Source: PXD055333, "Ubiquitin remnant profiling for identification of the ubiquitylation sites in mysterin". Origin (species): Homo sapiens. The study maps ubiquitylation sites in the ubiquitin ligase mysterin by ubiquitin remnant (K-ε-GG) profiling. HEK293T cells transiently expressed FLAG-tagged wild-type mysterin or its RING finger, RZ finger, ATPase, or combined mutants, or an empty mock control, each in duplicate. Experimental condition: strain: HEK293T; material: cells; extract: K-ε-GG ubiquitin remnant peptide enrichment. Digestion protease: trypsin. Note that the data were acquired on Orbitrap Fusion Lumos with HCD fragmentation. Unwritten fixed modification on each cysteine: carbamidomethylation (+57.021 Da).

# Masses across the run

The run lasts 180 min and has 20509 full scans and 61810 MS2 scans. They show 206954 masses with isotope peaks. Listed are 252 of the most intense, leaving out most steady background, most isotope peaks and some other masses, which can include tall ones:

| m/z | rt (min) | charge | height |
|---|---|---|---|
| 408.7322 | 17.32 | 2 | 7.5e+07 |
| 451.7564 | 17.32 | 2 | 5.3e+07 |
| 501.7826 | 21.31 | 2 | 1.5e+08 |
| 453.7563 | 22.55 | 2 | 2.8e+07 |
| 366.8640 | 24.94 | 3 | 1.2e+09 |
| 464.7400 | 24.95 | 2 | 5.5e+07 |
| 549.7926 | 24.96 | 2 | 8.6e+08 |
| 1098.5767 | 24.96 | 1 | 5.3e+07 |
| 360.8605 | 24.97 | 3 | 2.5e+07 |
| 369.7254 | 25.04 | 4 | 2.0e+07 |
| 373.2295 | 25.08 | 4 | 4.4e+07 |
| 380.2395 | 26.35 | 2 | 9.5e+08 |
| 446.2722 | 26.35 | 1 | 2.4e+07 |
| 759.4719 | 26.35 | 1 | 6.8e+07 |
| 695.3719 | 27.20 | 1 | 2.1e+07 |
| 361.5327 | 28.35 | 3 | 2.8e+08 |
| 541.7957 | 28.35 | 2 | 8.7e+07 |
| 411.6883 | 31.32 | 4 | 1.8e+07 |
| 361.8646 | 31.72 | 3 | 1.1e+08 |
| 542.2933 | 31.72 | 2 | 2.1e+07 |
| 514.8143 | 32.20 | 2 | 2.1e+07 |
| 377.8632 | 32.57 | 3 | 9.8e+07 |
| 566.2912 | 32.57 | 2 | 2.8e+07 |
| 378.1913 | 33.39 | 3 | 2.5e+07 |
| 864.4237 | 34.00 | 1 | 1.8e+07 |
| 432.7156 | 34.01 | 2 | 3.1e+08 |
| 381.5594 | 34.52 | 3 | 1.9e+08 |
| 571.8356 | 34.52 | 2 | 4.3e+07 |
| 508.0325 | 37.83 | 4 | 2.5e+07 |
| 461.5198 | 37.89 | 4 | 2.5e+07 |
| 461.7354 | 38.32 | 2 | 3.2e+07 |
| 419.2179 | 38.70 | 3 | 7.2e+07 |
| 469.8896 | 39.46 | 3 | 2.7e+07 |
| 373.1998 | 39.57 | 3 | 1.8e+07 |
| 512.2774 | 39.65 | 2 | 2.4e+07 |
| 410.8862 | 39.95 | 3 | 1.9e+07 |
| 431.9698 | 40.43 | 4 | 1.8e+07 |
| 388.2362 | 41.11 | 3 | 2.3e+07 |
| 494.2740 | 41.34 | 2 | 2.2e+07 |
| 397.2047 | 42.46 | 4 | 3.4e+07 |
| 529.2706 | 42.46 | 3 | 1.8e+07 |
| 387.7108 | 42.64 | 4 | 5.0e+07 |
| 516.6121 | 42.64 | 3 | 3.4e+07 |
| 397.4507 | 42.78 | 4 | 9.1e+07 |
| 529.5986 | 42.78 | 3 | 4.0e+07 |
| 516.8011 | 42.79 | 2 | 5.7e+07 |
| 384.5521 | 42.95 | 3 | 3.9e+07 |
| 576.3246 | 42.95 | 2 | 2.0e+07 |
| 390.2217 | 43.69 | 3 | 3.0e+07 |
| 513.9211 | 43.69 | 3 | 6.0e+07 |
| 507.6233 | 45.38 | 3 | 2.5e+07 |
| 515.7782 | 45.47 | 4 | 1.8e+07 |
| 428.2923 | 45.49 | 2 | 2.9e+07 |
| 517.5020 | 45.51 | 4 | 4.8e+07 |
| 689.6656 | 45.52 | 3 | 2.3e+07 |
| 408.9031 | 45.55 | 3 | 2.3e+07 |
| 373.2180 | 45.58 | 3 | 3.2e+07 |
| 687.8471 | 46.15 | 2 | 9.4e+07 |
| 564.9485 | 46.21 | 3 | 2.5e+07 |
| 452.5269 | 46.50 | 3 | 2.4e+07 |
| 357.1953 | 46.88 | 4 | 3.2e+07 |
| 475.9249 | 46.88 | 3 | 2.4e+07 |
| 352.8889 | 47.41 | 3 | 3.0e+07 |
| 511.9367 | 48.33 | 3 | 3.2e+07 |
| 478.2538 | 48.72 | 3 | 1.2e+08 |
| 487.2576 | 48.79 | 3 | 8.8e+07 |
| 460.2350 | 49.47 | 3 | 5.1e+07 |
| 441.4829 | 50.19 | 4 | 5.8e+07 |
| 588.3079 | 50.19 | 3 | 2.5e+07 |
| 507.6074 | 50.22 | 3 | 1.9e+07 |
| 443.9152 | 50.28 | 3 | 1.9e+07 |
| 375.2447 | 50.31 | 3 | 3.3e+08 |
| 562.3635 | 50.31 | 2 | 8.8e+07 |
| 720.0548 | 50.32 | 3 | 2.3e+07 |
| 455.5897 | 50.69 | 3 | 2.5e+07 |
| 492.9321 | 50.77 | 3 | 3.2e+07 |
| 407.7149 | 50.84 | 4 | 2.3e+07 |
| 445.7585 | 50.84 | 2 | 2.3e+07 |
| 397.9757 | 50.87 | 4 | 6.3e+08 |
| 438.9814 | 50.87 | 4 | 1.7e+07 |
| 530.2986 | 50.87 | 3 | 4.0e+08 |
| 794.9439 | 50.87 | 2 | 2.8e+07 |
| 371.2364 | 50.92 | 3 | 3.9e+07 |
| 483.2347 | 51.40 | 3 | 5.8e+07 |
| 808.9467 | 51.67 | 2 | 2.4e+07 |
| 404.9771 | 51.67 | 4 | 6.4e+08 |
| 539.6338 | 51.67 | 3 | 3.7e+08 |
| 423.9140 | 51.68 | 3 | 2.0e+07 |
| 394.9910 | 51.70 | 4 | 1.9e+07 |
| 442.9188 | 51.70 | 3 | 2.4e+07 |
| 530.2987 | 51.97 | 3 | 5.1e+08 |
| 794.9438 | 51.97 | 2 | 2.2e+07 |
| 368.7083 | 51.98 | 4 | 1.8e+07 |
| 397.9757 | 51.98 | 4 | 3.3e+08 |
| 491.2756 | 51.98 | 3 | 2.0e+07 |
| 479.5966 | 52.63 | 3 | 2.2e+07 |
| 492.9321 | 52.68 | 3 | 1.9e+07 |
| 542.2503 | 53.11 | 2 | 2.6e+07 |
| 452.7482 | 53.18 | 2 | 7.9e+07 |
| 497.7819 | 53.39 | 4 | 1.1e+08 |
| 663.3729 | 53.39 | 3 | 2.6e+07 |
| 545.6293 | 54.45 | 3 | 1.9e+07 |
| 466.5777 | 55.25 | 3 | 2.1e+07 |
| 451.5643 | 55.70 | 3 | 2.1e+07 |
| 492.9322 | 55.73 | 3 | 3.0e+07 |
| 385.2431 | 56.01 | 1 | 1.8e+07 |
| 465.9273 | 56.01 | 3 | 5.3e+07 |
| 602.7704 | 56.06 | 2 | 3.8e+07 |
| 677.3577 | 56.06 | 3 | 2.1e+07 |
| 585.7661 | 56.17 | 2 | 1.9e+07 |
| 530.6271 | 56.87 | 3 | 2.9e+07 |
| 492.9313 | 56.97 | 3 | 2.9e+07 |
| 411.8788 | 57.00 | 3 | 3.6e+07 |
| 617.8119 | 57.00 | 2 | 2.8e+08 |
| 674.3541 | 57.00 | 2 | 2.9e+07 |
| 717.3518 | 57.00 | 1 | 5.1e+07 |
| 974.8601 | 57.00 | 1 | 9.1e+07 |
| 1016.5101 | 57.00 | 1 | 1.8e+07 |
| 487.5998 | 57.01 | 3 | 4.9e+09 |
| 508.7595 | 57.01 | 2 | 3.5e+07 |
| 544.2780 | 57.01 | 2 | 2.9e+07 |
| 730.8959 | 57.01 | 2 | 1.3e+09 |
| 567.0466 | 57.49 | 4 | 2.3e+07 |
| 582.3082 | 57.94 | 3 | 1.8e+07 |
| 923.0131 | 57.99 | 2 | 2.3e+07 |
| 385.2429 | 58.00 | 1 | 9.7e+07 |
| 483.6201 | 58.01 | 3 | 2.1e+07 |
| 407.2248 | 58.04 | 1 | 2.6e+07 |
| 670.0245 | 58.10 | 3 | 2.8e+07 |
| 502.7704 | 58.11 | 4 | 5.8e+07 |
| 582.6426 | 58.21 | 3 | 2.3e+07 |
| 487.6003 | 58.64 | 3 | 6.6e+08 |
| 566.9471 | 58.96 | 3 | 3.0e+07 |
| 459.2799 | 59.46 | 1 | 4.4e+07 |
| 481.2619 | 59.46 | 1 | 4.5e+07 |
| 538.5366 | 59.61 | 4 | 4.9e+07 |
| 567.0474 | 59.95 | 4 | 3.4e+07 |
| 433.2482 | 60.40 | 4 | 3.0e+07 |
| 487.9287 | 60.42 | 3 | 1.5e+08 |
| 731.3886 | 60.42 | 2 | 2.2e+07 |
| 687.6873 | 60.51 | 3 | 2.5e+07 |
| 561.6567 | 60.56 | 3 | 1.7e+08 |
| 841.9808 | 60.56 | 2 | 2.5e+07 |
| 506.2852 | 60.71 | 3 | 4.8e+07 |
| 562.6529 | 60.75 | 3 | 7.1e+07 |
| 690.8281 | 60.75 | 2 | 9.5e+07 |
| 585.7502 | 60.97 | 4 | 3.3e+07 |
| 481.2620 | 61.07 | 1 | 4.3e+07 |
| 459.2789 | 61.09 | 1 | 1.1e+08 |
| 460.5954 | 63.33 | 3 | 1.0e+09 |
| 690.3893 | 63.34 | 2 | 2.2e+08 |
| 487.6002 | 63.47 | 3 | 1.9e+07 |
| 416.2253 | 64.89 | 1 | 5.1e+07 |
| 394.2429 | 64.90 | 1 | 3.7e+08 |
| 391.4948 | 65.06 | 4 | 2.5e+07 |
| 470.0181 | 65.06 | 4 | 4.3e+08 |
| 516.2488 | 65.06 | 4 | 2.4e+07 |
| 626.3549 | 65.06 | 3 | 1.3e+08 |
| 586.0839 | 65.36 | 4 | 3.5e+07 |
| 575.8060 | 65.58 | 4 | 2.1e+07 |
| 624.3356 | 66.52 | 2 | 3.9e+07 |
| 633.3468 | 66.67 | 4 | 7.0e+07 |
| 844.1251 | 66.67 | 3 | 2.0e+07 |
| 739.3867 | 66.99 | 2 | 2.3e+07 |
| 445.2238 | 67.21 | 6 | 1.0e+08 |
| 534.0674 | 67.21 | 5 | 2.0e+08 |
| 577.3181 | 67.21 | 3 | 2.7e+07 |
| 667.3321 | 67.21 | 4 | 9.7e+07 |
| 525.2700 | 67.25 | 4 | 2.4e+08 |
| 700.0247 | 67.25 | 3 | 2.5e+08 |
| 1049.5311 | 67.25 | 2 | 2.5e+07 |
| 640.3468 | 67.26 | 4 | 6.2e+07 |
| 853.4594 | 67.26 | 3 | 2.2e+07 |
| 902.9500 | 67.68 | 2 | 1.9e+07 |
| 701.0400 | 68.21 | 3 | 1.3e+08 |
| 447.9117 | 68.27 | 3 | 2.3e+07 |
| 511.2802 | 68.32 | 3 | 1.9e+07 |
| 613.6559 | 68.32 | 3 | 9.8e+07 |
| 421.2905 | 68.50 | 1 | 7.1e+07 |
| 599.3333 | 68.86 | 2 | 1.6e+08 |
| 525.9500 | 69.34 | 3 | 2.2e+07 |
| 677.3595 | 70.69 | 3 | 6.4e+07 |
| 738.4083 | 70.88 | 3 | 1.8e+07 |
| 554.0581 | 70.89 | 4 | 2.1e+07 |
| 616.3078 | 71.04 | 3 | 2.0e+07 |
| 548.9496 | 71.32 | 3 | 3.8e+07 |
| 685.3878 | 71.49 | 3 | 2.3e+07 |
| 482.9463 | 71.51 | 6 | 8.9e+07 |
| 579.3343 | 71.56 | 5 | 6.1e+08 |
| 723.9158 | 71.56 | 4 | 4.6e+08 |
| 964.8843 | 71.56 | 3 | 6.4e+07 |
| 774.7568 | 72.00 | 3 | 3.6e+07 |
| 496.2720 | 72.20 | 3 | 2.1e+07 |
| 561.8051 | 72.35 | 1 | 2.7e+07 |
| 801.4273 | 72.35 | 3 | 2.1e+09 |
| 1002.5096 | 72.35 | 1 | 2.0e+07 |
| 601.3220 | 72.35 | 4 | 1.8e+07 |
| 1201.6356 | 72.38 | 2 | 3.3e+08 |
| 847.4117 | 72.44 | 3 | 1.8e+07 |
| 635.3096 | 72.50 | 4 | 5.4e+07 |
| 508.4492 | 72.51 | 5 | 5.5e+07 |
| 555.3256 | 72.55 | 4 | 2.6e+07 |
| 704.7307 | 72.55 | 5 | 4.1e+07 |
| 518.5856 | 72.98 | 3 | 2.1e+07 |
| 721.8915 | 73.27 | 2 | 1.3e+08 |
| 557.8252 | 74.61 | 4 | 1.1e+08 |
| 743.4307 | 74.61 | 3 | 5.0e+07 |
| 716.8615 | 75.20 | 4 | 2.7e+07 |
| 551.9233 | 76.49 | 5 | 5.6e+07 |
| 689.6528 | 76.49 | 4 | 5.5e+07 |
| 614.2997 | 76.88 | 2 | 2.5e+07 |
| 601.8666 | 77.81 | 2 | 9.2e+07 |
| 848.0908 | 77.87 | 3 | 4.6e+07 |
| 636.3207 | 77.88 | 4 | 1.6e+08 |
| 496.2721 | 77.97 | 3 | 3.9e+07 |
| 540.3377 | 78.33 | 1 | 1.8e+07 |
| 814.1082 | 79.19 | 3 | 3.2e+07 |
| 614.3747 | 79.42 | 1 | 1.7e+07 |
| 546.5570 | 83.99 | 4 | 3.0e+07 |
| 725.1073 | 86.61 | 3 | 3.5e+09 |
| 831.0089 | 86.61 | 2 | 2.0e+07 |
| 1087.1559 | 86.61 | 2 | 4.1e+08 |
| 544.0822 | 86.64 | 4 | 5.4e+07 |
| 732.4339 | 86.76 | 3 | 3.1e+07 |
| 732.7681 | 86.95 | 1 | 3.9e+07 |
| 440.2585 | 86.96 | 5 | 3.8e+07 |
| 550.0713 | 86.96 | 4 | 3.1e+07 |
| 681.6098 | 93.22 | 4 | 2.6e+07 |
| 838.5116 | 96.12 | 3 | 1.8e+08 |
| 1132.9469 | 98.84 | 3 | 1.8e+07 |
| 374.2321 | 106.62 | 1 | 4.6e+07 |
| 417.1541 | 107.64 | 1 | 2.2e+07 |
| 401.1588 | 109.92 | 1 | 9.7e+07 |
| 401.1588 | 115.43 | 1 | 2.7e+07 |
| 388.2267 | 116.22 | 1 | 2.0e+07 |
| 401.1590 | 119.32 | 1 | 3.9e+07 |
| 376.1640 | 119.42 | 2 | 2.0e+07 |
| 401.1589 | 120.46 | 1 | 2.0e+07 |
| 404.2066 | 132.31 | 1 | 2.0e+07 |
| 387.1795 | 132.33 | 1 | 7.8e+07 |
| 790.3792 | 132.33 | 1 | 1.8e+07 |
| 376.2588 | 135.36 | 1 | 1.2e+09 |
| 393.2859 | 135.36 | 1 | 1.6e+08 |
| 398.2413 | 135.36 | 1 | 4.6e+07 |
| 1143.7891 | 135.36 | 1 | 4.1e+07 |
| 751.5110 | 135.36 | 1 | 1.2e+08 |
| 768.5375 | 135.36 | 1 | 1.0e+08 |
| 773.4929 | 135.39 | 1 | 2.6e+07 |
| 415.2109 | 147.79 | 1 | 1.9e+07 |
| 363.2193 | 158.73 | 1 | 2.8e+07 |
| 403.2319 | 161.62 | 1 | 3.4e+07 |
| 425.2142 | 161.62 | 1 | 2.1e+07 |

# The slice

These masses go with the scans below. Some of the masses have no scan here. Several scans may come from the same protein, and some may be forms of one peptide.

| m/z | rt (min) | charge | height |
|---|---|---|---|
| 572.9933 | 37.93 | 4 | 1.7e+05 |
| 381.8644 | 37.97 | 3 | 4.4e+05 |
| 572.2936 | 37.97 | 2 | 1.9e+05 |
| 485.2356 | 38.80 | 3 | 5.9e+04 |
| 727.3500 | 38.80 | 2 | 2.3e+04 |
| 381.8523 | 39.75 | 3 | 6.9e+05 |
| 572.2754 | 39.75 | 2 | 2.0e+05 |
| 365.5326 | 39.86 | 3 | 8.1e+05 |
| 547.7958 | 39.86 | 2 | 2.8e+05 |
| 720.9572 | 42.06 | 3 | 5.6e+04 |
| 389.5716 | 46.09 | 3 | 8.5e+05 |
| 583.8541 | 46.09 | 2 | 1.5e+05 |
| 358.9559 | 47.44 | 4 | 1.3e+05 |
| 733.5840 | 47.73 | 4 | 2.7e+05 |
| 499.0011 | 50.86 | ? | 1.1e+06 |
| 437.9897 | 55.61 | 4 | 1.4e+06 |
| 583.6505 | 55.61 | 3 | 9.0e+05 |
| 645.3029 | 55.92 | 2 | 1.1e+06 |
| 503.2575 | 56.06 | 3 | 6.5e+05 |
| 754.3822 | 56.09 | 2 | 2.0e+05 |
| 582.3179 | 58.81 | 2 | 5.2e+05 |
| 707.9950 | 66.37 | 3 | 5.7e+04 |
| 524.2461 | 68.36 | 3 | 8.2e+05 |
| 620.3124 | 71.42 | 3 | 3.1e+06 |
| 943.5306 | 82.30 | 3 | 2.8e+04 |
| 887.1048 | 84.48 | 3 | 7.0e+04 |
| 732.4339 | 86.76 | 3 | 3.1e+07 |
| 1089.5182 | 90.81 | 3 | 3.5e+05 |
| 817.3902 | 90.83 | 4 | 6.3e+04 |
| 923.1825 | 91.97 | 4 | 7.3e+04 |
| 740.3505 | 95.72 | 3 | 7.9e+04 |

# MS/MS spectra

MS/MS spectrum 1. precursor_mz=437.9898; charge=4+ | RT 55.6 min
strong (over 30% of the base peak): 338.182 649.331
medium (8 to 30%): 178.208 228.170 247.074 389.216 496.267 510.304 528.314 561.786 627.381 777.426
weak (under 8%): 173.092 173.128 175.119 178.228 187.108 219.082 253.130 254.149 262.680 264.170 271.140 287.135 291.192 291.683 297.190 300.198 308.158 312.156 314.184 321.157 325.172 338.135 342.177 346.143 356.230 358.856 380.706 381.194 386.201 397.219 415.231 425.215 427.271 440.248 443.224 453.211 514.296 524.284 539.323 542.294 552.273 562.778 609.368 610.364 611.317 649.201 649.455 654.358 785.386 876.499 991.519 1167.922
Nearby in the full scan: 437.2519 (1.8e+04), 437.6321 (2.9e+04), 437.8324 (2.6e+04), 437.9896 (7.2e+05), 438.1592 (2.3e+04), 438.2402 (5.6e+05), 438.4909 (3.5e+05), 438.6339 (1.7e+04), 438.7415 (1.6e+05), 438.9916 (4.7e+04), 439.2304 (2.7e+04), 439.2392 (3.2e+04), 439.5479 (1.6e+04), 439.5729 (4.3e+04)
Candidates: {"IK(+114.04)ATVMDVKPVDYR": "99%"}
Labelled peaks: 175.12 y_1, 338.18 y_2, 453.21 y_3, 552.27 y_4, 649.33 y_5, 325.17 y_5++, 777.43 y_6, 389.22 y_6++, 876.50 y_7, 991.52 y_8, 496.27 y_8++, 561.79 y_9++, 611.32 y_10++, 356.23 b_2, 427.27 b_3, 528.31 b_4, 627.38 b_5, 321.16 y_2-NH3, 380.71 y_6-NH3++, 510.30 b_4-H2O, 609.37 b_5-H2O, 610.36 b_5-NH3, 542.29 b_9-NH3++, 173.09 int. AT, 219.08 int. MD-CO, 228.17 int. VK, 247.07 int. MD, 312.16 int. PVD, 314.18 int. K(+114.04)A, 346.14 int. VMD, 397.22 int. K(+114.04)AT-H2O, 415.23 int. K(+114.04)AT, 440.25 int. DVKP, 514.30 int. K(+114.04)ATV

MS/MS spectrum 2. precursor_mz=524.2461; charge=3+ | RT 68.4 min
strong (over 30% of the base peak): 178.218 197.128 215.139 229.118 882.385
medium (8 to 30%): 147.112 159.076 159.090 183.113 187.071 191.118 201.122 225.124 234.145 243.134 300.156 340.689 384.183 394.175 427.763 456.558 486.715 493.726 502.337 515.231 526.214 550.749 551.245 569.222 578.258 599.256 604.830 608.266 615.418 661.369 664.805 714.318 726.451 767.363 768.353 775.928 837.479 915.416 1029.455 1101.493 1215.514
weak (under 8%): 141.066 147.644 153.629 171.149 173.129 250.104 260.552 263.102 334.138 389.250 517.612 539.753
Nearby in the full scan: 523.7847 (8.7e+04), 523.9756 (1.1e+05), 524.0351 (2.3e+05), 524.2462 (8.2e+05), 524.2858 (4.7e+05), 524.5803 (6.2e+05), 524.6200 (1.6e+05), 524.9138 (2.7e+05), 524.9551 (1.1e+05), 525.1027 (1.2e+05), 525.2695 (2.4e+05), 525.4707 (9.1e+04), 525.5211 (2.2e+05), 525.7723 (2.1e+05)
Candidates: {"EILDAFDK(+114.04)MCSK": "98%"}
Labelled peaks: 147.11 y_1, 234.15 y_2, 394.18 y_3, 767.36 y_5, 384.18 y_5++, 882.39 y_6, 1029.46 y_7, 515.23 y_7++, 550.75 y_8++, 1215.51 y_9, 608.27 y_9++, 664.81 y_10++, 243.13 b_2, 599.26 y_9-H2O++, 225.12 b_2-H2O, 215.14 a_2, 300.16 int. LDA

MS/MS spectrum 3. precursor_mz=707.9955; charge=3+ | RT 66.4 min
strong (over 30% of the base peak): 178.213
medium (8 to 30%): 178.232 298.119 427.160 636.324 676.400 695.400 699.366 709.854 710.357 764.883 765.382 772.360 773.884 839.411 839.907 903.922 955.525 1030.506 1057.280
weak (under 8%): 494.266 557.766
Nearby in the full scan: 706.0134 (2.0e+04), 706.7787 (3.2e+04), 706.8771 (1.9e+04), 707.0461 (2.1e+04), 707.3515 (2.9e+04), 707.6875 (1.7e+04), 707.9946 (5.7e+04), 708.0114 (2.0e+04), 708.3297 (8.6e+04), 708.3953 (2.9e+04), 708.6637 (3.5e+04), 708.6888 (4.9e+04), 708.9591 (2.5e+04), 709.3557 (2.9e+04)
Candidates: {"EWEMQFK(+114.04)EKYDYVGR": "65%", "EWEMQFKEK(+114.04)YDYVGR": "35%"}
These differ only in where the modification sits.
Labelled peaks for the leading candidate: 494.27 y_4, 772.36 y_6, 636.32 y_9++, 709.85 y_10++, 773.88 y_11++, 839.41 y_12++, 903.92 y_13++, 764.88 y_11-H2O++, 765.38 y_11-NH3++, 298.12 b_2-H2O, 427.16 b_3-H2O, 710.36 y_10++ isotope, 839.91 y_12++ isotope

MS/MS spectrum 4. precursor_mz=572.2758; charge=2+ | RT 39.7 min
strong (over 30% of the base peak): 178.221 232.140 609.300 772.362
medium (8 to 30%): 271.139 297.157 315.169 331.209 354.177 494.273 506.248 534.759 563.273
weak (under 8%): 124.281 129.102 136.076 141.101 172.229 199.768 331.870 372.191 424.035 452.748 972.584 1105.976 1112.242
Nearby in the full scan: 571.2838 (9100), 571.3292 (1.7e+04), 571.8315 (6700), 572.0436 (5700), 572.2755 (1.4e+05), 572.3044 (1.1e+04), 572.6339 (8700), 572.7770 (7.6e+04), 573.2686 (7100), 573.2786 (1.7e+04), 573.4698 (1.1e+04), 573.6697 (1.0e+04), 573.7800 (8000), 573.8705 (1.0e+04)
Candidates: {"EK(+114.04)YDYVGR": "99%"}
Labelled peaks: 232.14 y_2, 331.21 y_3, 494.27 y_4, 609.30 y_5, 772.36 y_6, 372.19 b_2, 354.18 b_2-H2O, 563.27 precursor-H2O++, 136.08 Y immonium

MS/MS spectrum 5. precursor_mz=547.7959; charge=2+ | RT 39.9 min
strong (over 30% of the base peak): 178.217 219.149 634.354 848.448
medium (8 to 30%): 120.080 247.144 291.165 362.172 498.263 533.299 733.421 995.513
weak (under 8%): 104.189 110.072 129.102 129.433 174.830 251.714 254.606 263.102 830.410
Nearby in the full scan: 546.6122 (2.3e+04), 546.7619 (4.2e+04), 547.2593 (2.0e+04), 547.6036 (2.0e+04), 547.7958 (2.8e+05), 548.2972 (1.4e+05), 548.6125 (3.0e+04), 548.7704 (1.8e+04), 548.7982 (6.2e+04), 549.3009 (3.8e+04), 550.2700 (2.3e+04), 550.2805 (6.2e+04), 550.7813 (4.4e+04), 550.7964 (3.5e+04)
Candidates: {"VFDVTK(+114.04)GSK": "99%"}
Labelled peaks: 291.17 y_3, 533.30 y_4, 634.35 y_5, 733.42 y_6, 848.45 y_7, 995.51 y_8, 498.26 y_8++, 247.14 b_2, 362.17 b_3, 129.10 y_1-H2O, 219.15 a_2, 263.10 int. FD, 120.08 F immonium

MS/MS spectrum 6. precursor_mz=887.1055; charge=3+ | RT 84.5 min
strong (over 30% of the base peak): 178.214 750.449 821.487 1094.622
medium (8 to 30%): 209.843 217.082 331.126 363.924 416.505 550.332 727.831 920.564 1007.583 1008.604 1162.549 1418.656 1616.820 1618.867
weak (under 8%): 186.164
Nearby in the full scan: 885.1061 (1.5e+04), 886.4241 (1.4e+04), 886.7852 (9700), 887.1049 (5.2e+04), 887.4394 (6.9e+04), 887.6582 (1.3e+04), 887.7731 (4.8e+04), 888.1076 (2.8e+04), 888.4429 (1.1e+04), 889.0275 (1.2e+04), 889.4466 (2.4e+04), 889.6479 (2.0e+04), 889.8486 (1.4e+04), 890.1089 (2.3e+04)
Candidates: {"SENLGQGDK(+114.04)PDYFSSVATVVYLR": "90%"}
Labelled peaks: 550.33 y_4, 750.45 y_6, 821.49 y_7, 920.56 y_8, 1007.58 y_9, 1094.62 y_10, 1616.82 y_14, 217.08 b_2, 331.13 b_3

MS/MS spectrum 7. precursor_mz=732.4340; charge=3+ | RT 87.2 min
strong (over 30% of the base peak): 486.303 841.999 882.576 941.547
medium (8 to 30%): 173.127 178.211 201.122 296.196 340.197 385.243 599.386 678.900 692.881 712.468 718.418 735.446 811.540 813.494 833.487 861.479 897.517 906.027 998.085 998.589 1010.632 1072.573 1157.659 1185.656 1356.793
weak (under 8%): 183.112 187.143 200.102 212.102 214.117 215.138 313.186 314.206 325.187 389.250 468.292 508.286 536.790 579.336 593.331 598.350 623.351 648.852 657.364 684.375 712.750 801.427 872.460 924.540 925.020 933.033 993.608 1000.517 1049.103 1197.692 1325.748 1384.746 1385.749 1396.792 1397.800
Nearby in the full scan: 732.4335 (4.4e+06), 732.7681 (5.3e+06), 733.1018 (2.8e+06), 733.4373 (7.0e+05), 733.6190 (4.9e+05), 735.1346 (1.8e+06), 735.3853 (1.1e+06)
Candidates: no confident match

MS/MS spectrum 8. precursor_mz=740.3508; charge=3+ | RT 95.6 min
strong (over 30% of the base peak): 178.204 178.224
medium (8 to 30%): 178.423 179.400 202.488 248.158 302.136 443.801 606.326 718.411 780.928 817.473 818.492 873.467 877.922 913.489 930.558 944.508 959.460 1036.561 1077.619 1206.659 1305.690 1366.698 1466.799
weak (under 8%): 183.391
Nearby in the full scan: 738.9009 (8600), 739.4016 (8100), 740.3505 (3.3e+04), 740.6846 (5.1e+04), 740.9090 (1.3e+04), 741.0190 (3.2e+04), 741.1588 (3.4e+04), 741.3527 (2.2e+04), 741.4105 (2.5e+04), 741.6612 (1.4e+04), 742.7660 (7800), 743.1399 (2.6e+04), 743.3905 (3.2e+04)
Candidates: {"SDVYCEVCEFLVK(+114.04)EVTK": "99%"}
Labelled peaks: 248.16 y_2, 718.41 y_5, 817.47 y_6, 930.56 y_7, 1077.62 y_8, 1206.66 y_9, 1366.70 y_10, 877.92 y_13++, 959.46 y_14++, 302.14 b_3

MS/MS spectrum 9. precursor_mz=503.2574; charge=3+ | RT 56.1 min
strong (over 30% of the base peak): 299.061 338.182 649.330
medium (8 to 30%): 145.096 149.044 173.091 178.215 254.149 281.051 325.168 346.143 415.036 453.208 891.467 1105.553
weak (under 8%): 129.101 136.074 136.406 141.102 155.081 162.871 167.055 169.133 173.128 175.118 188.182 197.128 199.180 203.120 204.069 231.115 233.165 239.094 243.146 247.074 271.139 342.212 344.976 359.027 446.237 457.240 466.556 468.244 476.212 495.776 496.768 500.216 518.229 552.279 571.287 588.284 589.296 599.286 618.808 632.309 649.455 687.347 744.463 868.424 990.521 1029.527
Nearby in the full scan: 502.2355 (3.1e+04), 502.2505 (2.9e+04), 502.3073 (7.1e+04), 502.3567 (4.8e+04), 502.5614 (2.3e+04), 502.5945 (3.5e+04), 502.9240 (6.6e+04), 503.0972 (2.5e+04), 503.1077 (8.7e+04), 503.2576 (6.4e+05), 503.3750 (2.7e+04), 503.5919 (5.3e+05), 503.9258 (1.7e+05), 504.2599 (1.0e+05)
Relative to scan 1, this peptide measures about 241.18 Da lighter. Recurring here: that scan's y_1, y_2, y_3, y_4, y_5 and y_5++.
Candidates: {"ATVMDVK(+114.04)PVDYR": "99%"}
Labelled peaks: 175.12 y_1, 338.18 y_2, 453.21 y_3, 552.28 y_4, 649.33 y_5, 325.17 y_5++, 891.47 y_6, 446.24 y_6++, 495.78 y_7++, 1105.55 y_8, 618.81 y_9++, 173.09 b_2, 518.23 b_5, 632.31 y_5-NH3, 155.08 b_2-H2O, 254.15 b_3-H2O, 500.22 b_5-H2O, 599.29 b_6-H2O, 145.10 a_2, 169.13 int. PV-CO, 197.13 int. PV, 203.12 int. VM-CO, 231.12 int. VM, 247.07 int. MD, 342.21 int. VK(+114.04), 346.14 int. VMD, 457.24 int. DVK(+114.04), 588.28 int. MDVK(+114.04), 136.07 Y immonium

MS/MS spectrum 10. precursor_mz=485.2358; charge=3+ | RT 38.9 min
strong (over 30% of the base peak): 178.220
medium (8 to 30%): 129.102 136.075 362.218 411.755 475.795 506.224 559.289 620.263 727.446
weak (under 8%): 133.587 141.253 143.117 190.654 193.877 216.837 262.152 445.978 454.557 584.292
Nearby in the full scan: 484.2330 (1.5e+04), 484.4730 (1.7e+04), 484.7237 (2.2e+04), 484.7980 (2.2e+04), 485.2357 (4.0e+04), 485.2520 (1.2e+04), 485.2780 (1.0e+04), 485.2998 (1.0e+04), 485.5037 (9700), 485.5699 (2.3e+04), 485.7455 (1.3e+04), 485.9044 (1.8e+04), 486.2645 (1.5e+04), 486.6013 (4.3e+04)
Candidates: {"VK(+114.04)VETYNDESR": "90%"}
Labelled peaks: 262.15 y_2, 506.22 y_4, 620.26 y_5, 136.08 Y immonium

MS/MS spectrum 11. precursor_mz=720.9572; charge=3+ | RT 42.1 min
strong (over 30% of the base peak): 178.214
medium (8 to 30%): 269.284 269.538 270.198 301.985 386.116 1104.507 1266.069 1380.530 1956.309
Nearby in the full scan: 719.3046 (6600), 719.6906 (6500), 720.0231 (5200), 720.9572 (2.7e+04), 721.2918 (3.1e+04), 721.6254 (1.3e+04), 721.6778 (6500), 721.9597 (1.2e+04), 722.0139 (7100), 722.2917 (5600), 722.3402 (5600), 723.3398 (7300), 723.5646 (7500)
Candidates: {"ENCMYQACPTQDCNK(+114.04)K": "55%"}
Labelled peaks: 1104.51 y_8, 386.12 b_3-H2O

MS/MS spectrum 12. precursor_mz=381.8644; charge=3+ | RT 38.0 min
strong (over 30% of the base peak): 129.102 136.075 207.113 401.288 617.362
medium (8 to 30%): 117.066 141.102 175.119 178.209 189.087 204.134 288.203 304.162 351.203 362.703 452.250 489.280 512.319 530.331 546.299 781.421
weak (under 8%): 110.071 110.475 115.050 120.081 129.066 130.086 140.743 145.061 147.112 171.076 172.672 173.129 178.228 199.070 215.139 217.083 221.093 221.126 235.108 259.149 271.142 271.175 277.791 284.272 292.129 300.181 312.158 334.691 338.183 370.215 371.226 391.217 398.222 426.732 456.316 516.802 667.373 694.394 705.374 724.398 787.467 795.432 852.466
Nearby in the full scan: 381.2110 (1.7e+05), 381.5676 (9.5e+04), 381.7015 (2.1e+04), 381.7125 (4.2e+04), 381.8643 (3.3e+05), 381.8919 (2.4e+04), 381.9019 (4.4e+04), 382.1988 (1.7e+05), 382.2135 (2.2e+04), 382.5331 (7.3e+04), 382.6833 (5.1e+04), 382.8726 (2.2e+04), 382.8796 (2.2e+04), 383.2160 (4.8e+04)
Candidates: {"AYGASK(+114.04)TFGK": "99%"}
Labelled peaks: 147.11 y_1, 204.13 y_2, 351.20 y_3, 452.25 y_4, 694.39 y_5, 781.42 y_6, 391.22 y_6++, 426.73 y_7++, 235.11 b_2, 292.13 b_3, 129.10 y_1-H2O, 130.09 y_1-NH3, 207.11 a_2, 129.07 int. GA, 221.09 int. YG, 120.08 F immonium, 136.08 Y immonium

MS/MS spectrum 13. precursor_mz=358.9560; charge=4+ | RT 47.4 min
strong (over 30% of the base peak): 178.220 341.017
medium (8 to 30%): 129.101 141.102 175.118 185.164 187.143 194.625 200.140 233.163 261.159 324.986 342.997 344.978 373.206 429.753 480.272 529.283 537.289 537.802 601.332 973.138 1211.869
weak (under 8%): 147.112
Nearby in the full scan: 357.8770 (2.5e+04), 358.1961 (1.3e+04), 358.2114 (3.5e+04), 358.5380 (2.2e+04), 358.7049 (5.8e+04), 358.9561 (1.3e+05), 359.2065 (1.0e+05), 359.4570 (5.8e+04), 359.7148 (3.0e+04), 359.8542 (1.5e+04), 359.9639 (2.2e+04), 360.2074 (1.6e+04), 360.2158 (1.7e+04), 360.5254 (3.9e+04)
Candidates: {"FIVNTLK(+114.04)DGRR": "99%"}
Labelled peaks: 175.12 y_1, 194.63 y_3++, 373.21 y_5++, 429.75 y_6++, 480.27 y_7++, 537.29 y_8++, 261.16 b_2, 233.16 a_2

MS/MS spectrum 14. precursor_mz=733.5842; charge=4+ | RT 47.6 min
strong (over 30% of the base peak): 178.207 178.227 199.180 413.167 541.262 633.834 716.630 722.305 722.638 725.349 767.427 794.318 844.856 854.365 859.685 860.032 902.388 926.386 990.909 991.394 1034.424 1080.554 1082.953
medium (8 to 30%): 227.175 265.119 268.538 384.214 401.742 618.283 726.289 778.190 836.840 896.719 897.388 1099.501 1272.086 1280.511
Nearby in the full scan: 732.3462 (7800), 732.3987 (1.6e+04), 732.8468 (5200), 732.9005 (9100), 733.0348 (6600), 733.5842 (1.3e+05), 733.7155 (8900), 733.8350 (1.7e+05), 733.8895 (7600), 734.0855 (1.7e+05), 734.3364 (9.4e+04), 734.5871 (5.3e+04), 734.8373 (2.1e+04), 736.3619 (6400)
Candidates: {"LLKPGEEPSEYTDEEDTKDHNK(+114.04)QD": "75%", "LLKPGEEPSEYTDEEDTK(+114.04)DHNKQD": "15%"}
These differ only in where the modification sits.
Labelled peaks for the leading candidate: 618.28 y_4, 1099.50 y_8, 794.32 y_12++, 844.86 y_13++, 926.39 y_14++, 990.91 y_15++, 1034.42 y_16++, 1082.95 y_17++, 722.31 y_17+++, 859.69 y_21+++, 902.39 y_22+++, 227.18 b_2, 767.43 b_7, 384.21 b_7++, 1080.55 b_10, 541.26 y_8-H2O++, 1280.51 y_21-NH3++, 199.18 a_2, 265.12 int. YT, 413.17 int. PGEE, 722.64 y_17+++ isotope

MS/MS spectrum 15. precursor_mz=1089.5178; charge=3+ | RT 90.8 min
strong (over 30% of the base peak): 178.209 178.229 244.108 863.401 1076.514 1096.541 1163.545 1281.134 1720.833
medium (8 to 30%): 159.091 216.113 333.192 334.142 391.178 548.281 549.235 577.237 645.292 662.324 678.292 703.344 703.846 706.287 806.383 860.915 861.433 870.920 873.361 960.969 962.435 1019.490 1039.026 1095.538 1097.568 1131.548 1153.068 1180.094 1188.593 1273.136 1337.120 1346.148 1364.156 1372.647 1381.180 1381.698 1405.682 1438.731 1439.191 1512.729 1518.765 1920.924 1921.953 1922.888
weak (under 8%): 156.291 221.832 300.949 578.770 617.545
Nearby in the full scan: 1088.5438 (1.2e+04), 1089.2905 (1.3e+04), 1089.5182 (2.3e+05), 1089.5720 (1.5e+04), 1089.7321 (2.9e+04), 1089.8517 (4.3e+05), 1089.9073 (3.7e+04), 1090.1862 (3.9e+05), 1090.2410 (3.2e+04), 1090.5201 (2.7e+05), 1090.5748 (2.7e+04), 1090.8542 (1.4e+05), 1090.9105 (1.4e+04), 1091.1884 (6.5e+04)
Candidates: {"GWFDAEGQALDGVSISDLK(+114.04)SGGVGGSNTNWK": "99%"}
Labelled peaks: 333.19 y_2, 548.28 y_4, 662.32 y_5, 806.38 y_7, 863.40 y_8, 1019.49 y_10, 1076.51 y_11, 1163.55 y_12, 1405.68 y_13, 703.34 y_13++, 1518.77 y_14, 1720.83 y_16, 860.92 y_16++, 1920.92 y_18, 960.97 y_18++, 1039.03 y_20++, 1096.54 y_21++, 1153.07 y_22++, 1188.59 y_23++, 1281.13 y_25++, 1381.18 y_27++, 244.11 b_2, 391.18 b_3, 577.24 b_5, 706.29 b_6, 645.29 y_5-NH3, 1180.09 y_23-NH3++, 1372.65 y_27-NH3++, 873.36 b_8-H2O, 216.11 a_2, 678.29 a_6, 334.14 int. FDA, 159.09 W immonium, 703.85 y_13++ isotope

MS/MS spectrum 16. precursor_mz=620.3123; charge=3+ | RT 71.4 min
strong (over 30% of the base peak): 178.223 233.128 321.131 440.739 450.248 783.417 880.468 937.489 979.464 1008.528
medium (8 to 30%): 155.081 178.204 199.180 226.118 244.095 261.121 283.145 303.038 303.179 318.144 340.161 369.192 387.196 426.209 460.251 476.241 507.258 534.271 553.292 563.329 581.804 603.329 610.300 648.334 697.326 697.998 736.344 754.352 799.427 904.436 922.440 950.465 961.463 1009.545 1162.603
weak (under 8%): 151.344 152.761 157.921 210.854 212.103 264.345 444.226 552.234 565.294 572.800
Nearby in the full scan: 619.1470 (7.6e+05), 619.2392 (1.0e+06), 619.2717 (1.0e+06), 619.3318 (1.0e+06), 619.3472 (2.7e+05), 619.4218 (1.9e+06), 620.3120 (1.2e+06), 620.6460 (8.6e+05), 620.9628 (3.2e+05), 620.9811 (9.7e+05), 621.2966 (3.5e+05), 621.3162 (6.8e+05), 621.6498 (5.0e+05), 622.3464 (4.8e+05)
Candidates: {"GSK(+114.04)FYGPAGPYGIFAGR": "99%"}
Labelled peaks: 303.18 y_3, 450.25 y_4, 563.33 y_5, 783.42 y_7, 880.47 y_8, 440.74 y_8++, 937.49 y_9, 1008.53 y_10, 553.29 y_11++, 1162.60 y_12, 581.80 y_12++, 387.20 b_3, 534.27 b_4, 697.33 b_5, 754.35 b_6, 426.21 b_7++, 922.44 b_8, 979.46 b_9, 603.33 y_6-NH3, 369.19 b_3-H2O, 340.16 b_5-H2O++, 736.34 b_6-H2O, 904.44 b_8-H2O, 961.46 b_9-H2O, 155.08 int. GP, 226.12 int. GPA, 233.13 int. PY-CO, 261.12 int. PY, 318.14 int. YGP, 610.30 int. K(+114.04)FYG

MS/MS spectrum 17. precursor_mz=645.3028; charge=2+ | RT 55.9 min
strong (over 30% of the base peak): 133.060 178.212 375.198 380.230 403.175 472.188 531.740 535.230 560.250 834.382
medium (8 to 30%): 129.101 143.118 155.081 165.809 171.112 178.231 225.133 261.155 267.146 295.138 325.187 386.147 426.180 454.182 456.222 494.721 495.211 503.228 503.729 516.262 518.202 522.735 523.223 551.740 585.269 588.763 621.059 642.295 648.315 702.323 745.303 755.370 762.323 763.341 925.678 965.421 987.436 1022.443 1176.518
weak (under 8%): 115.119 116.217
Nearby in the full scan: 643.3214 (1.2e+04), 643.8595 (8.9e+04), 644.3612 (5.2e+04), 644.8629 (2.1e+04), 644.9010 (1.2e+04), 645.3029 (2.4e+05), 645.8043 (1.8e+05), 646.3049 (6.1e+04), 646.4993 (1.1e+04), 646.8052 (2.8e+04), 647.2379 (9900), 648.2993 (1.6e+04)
Candidates: {"LGPGMADICK(+114.04)N": "99%"}
Labelled peaks: 133.06 y_1, 375.20 y_2, 535.23 y_3, 648.32 y_4, 763.34 y_5, 834.38 y_6, 965.42 y_7, 1022.44 y_8, 560.25 y_9++, 1176.52 y_10, 588.76 y_10++, 171.11 b_2, 325.19 b_4, 456.22 b_5, 642.30 b_7, 755.37 b_8, 518.20 y_3-NH3, 551.74 y_9-NH3++, 143.12 a_2, 155.08 int. GP, 403.18 int. CK(+114.04), 472.19 int. PGMAD, 516.26 int. ICK(+114.04), 585.27 int. PGMADI

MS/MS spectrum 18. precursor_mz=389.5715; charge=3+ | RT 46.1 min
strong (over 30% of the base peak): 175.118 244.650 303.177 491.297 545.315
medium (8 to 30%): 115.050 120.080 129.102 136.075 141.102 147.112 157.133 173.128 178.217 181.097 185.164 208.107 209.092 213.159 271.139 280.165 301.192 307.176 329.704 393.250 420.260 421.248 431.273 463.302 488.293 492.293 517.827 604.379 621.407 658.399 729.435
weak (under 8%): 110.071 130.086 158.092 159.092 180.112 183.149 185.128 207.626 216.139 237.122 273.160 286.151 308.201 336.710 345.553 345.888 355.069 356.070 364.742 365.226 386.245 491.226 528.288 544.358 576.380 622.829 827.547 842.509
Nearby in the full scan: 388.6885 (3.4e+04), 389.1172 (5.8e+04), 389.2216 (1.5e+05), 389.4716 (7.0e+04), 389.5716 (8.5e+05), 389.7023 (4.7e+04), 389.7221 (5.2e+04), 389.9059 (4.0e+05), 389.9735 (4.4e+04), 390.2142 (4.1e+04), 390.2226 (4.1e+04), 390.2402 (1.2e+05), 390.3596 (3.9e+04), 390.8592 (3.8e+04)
Candidates: {"QPVLAIK(+114.04)GAR": "99%"}
Labelled peaks: 175.12 y_1, 303.18 y_3, 545.32 y_4, 273.16 y_4++, 658.40 y_5, 329.70 y_5++, 729.44 y_6, 365.23 y_6++, 158.09 y_1-NH3, 286.15 y_3-NH3, 528.29 y_4-NH3, 208.11 b_2-H2O, 209.09 b_2-NH3, 307.18 b_3-H2O, 420.26 b_4-H2O, 421.25 b_4-NH3, 491.30 b_5-H2O, 604.38 b_6-H2O, 157.13 int. LA-CO, 185.13 int. LA, 185.16 int. VL-CO, 213.16 int. VL

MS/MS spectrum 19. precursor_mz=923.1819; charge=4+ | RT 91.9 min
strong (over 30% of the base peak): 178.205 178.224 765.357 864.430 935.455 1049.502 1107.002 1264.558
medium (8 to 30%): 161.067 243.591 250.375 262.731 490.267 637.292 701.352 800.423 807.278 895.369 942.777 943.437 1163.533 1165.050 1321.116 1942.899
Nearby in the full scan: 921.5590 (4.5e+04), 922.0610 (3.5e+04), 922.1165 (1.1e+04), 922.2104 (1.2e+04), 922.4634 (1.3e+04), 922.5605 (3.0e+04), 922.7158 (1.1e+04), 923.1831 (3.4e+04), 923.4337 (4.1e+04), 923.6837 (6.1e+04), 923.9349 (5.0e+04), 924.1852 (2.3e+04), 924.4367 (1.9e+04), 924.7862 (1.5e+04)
Candidates: {"GLATFCLDK(+114.04)DALRDEYDDLSDLNAVQM(+15.99)ESVR": "90%"}
Labelled peaks: 637.29 y_5, 765.36 y_6, 864.43 y_7, 935.46 y_8, 1049.50 y_9, 490.27 b_5, 1107.00 b_18++, 1163.53 b_19++, 1264.56 b_21++, 1321.12 b_22++, 942.78 b_24+++, 800.42 y_7-CH4SO, 701.35 b_12-H2O++

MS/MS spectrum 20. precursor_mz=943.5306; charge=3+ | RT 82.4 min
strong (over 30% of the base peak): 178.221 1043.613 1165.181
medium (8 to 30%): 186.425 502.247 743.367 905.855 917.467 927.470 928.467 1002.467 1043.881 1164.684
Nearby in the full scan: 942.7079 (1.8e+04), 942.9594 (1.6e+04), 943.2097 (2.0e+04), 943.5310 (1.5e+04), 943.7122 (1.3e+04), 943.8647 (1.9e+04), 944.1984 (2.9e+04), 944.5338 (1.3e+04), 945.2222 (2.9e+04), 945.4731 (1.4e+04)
Candidates: {"GDTNIK(+114.04)PILQVINIRPITTGNSPPR": "60%"}
Labelled peaks: 1043.61 y_19++, 1164.68 y_20++, 743.37 b_6, 1165.18 y_20++ isotope

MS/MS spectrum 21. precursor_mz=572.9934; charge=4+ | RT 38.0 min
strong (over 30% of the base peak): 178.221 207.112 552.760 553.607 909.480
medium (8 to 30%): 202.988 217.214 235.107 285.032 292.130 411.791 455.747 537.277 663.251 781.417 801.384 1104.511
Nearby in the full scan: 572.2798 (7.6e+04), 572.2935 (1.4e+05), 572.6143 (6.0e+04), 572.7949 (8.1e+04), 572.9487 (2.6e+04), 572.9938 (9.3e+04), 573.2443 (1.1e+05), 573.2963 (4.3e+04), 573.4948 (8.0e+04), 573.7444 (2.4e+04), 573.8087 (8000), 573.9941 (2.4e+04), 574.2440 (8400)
Candidates: {"KENCMYQACPTQDCNK(+114.04)K": "50%", "KENCMYQACPTQDCNKK(+114.04)": "5%"}
These differ only in where the modification sits.
Labelled peaks for the leading candidate: 1104.51 y_8, 552.76 y_8++, 663.25 b_5

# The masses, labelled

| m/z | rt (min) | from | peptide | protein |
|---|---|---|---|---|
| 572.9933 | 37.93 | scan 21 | KENCMYQACPTQDCNK(+114.04)K (uncertain) | RPA1, if the peptide is right |
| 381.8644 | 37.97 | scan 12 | AYGASK(+114.04)TFGK | RPA1 |
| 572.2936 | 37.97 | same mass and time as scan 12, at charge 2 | AYGASK(+114.04)TFGK | RPA1 |
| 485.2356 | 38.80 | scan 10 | VK(+114.04)VETYNDESR | RPA1 |
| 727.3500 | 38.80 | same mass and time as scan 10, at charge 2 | VK(+114.04)VETYNDESR | RPA1 |
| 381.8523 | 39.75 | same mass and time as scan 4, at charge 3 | EK(+114.04)YDYVGR | PGRMC2 |
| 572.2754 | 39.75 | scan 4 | EK(+114.04)YDYVGR | PGRMC2 |
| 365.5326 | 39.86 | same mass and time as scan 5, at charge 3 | VFDVTK(+114.04)GSK | PGRMC2 |
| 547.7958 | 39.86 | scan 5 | VFDVTK(+114.04)GSK | PGRMC2 |
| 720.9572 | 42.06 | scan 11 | ENCMYQACPTQDCNK(+114.04)K (uncertain) | RPA1, if the peptide is right |
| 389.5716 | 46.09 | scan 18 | QPVLAIK(+114.04)GAR | RPA1 |
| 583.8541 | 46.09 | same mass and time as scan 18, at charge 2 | QPVLAIK(+114.04)GAR | RPA1 |
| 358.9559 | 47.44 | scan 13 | FIVNTLK(+114.04)DGRR | RPA1 |
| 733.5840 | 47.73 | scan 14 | LLKPGEEPSEYTDEEDTKDHNK(+114.04)QD (site uncertain) | PGRMC2 |
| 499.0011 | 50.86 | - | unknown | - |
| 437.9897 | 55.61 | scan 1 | IK(+114.04)ATVMDVKPVDYR | RPA1 |
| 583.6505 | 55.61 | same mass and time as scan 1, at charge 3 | IK(+114.04)ATVMDVKPVDYR | RPA1 |
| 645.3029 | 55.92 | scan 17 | LGPGMADICK(+114.04)N | PSAP |
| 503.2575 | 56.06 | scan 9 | ATVMDVK(+114.04)PVDYR | RPA1 |
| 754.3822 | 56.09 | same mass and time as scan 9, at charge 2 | ATVMDVK(+114.04)PVDYR | RPA1 |
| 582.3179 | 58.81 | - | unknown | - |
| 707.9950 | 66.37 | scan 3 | EWEMQFK(+114.04)EKYDYVGR (site uncertain) | PGRMC2 |
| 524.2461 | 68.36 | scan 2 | EILDAFDK(+114.04)MCSK | PSAP |
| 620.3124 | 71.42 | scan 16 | GSK(+114.04)FYGPAGPYGIFAGR | PGRMC2 |
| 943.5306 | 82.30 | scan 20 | GDTNIK(+114.04)PILQVINIRPITTGNSPPR (uncertain) | RPA1, if the peptide is right |
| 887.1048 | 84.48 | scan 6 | SENLGQGDK(+114.04)PDYFSSVATVVYLR | RPA1 |
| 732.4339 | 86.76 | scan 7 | unknown | - |
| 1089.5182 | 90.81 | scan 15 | GWFDAEGQALDGVSISDLK(+114.04)SGGVGGSNTNWK | RPA1 |
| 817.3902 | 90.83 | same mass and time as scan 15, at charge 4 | GWFDAEGQALDGVSISDLK(+114.04)SGGVGGSNTNWK | RPA1 |
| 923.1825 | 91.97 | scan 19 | GLATFCLDK(+114.04)DALRDEYDDLSDLNAVQM(+15.99)ESVR | PGRMC2 |
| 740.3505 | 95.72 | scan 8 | SDVYCEVCEFLVK(+114.04)EVTK | PSAP |

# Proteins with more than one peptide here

- Scans 1, 6, 9, 10, 12, 13, 15 and 18: 8 peptides of Replication protein A 70 kDa DNA-binding subunit (RPA1, P27694). These scans cover residues 82-92, 158-167, 373-382, 413-443, 450-472 and 576-600 of its 616 residues. Scans 11, 20 and 21 may belong here too.
- Scans 2, 8 and 17: 3 peptides of Prosaposin (PSAP, P07602). These scans cover residues 233-243, 311-327 and 337-348 of its 524 residues.
- Scans 3, 4, 5, 14, 16 and 19: 6 peptides of Membrane-associated progesterone receptor component 2 (PGRMC2, O15173). These scans cover residues 127-149 and 154-223 of its 223 residues.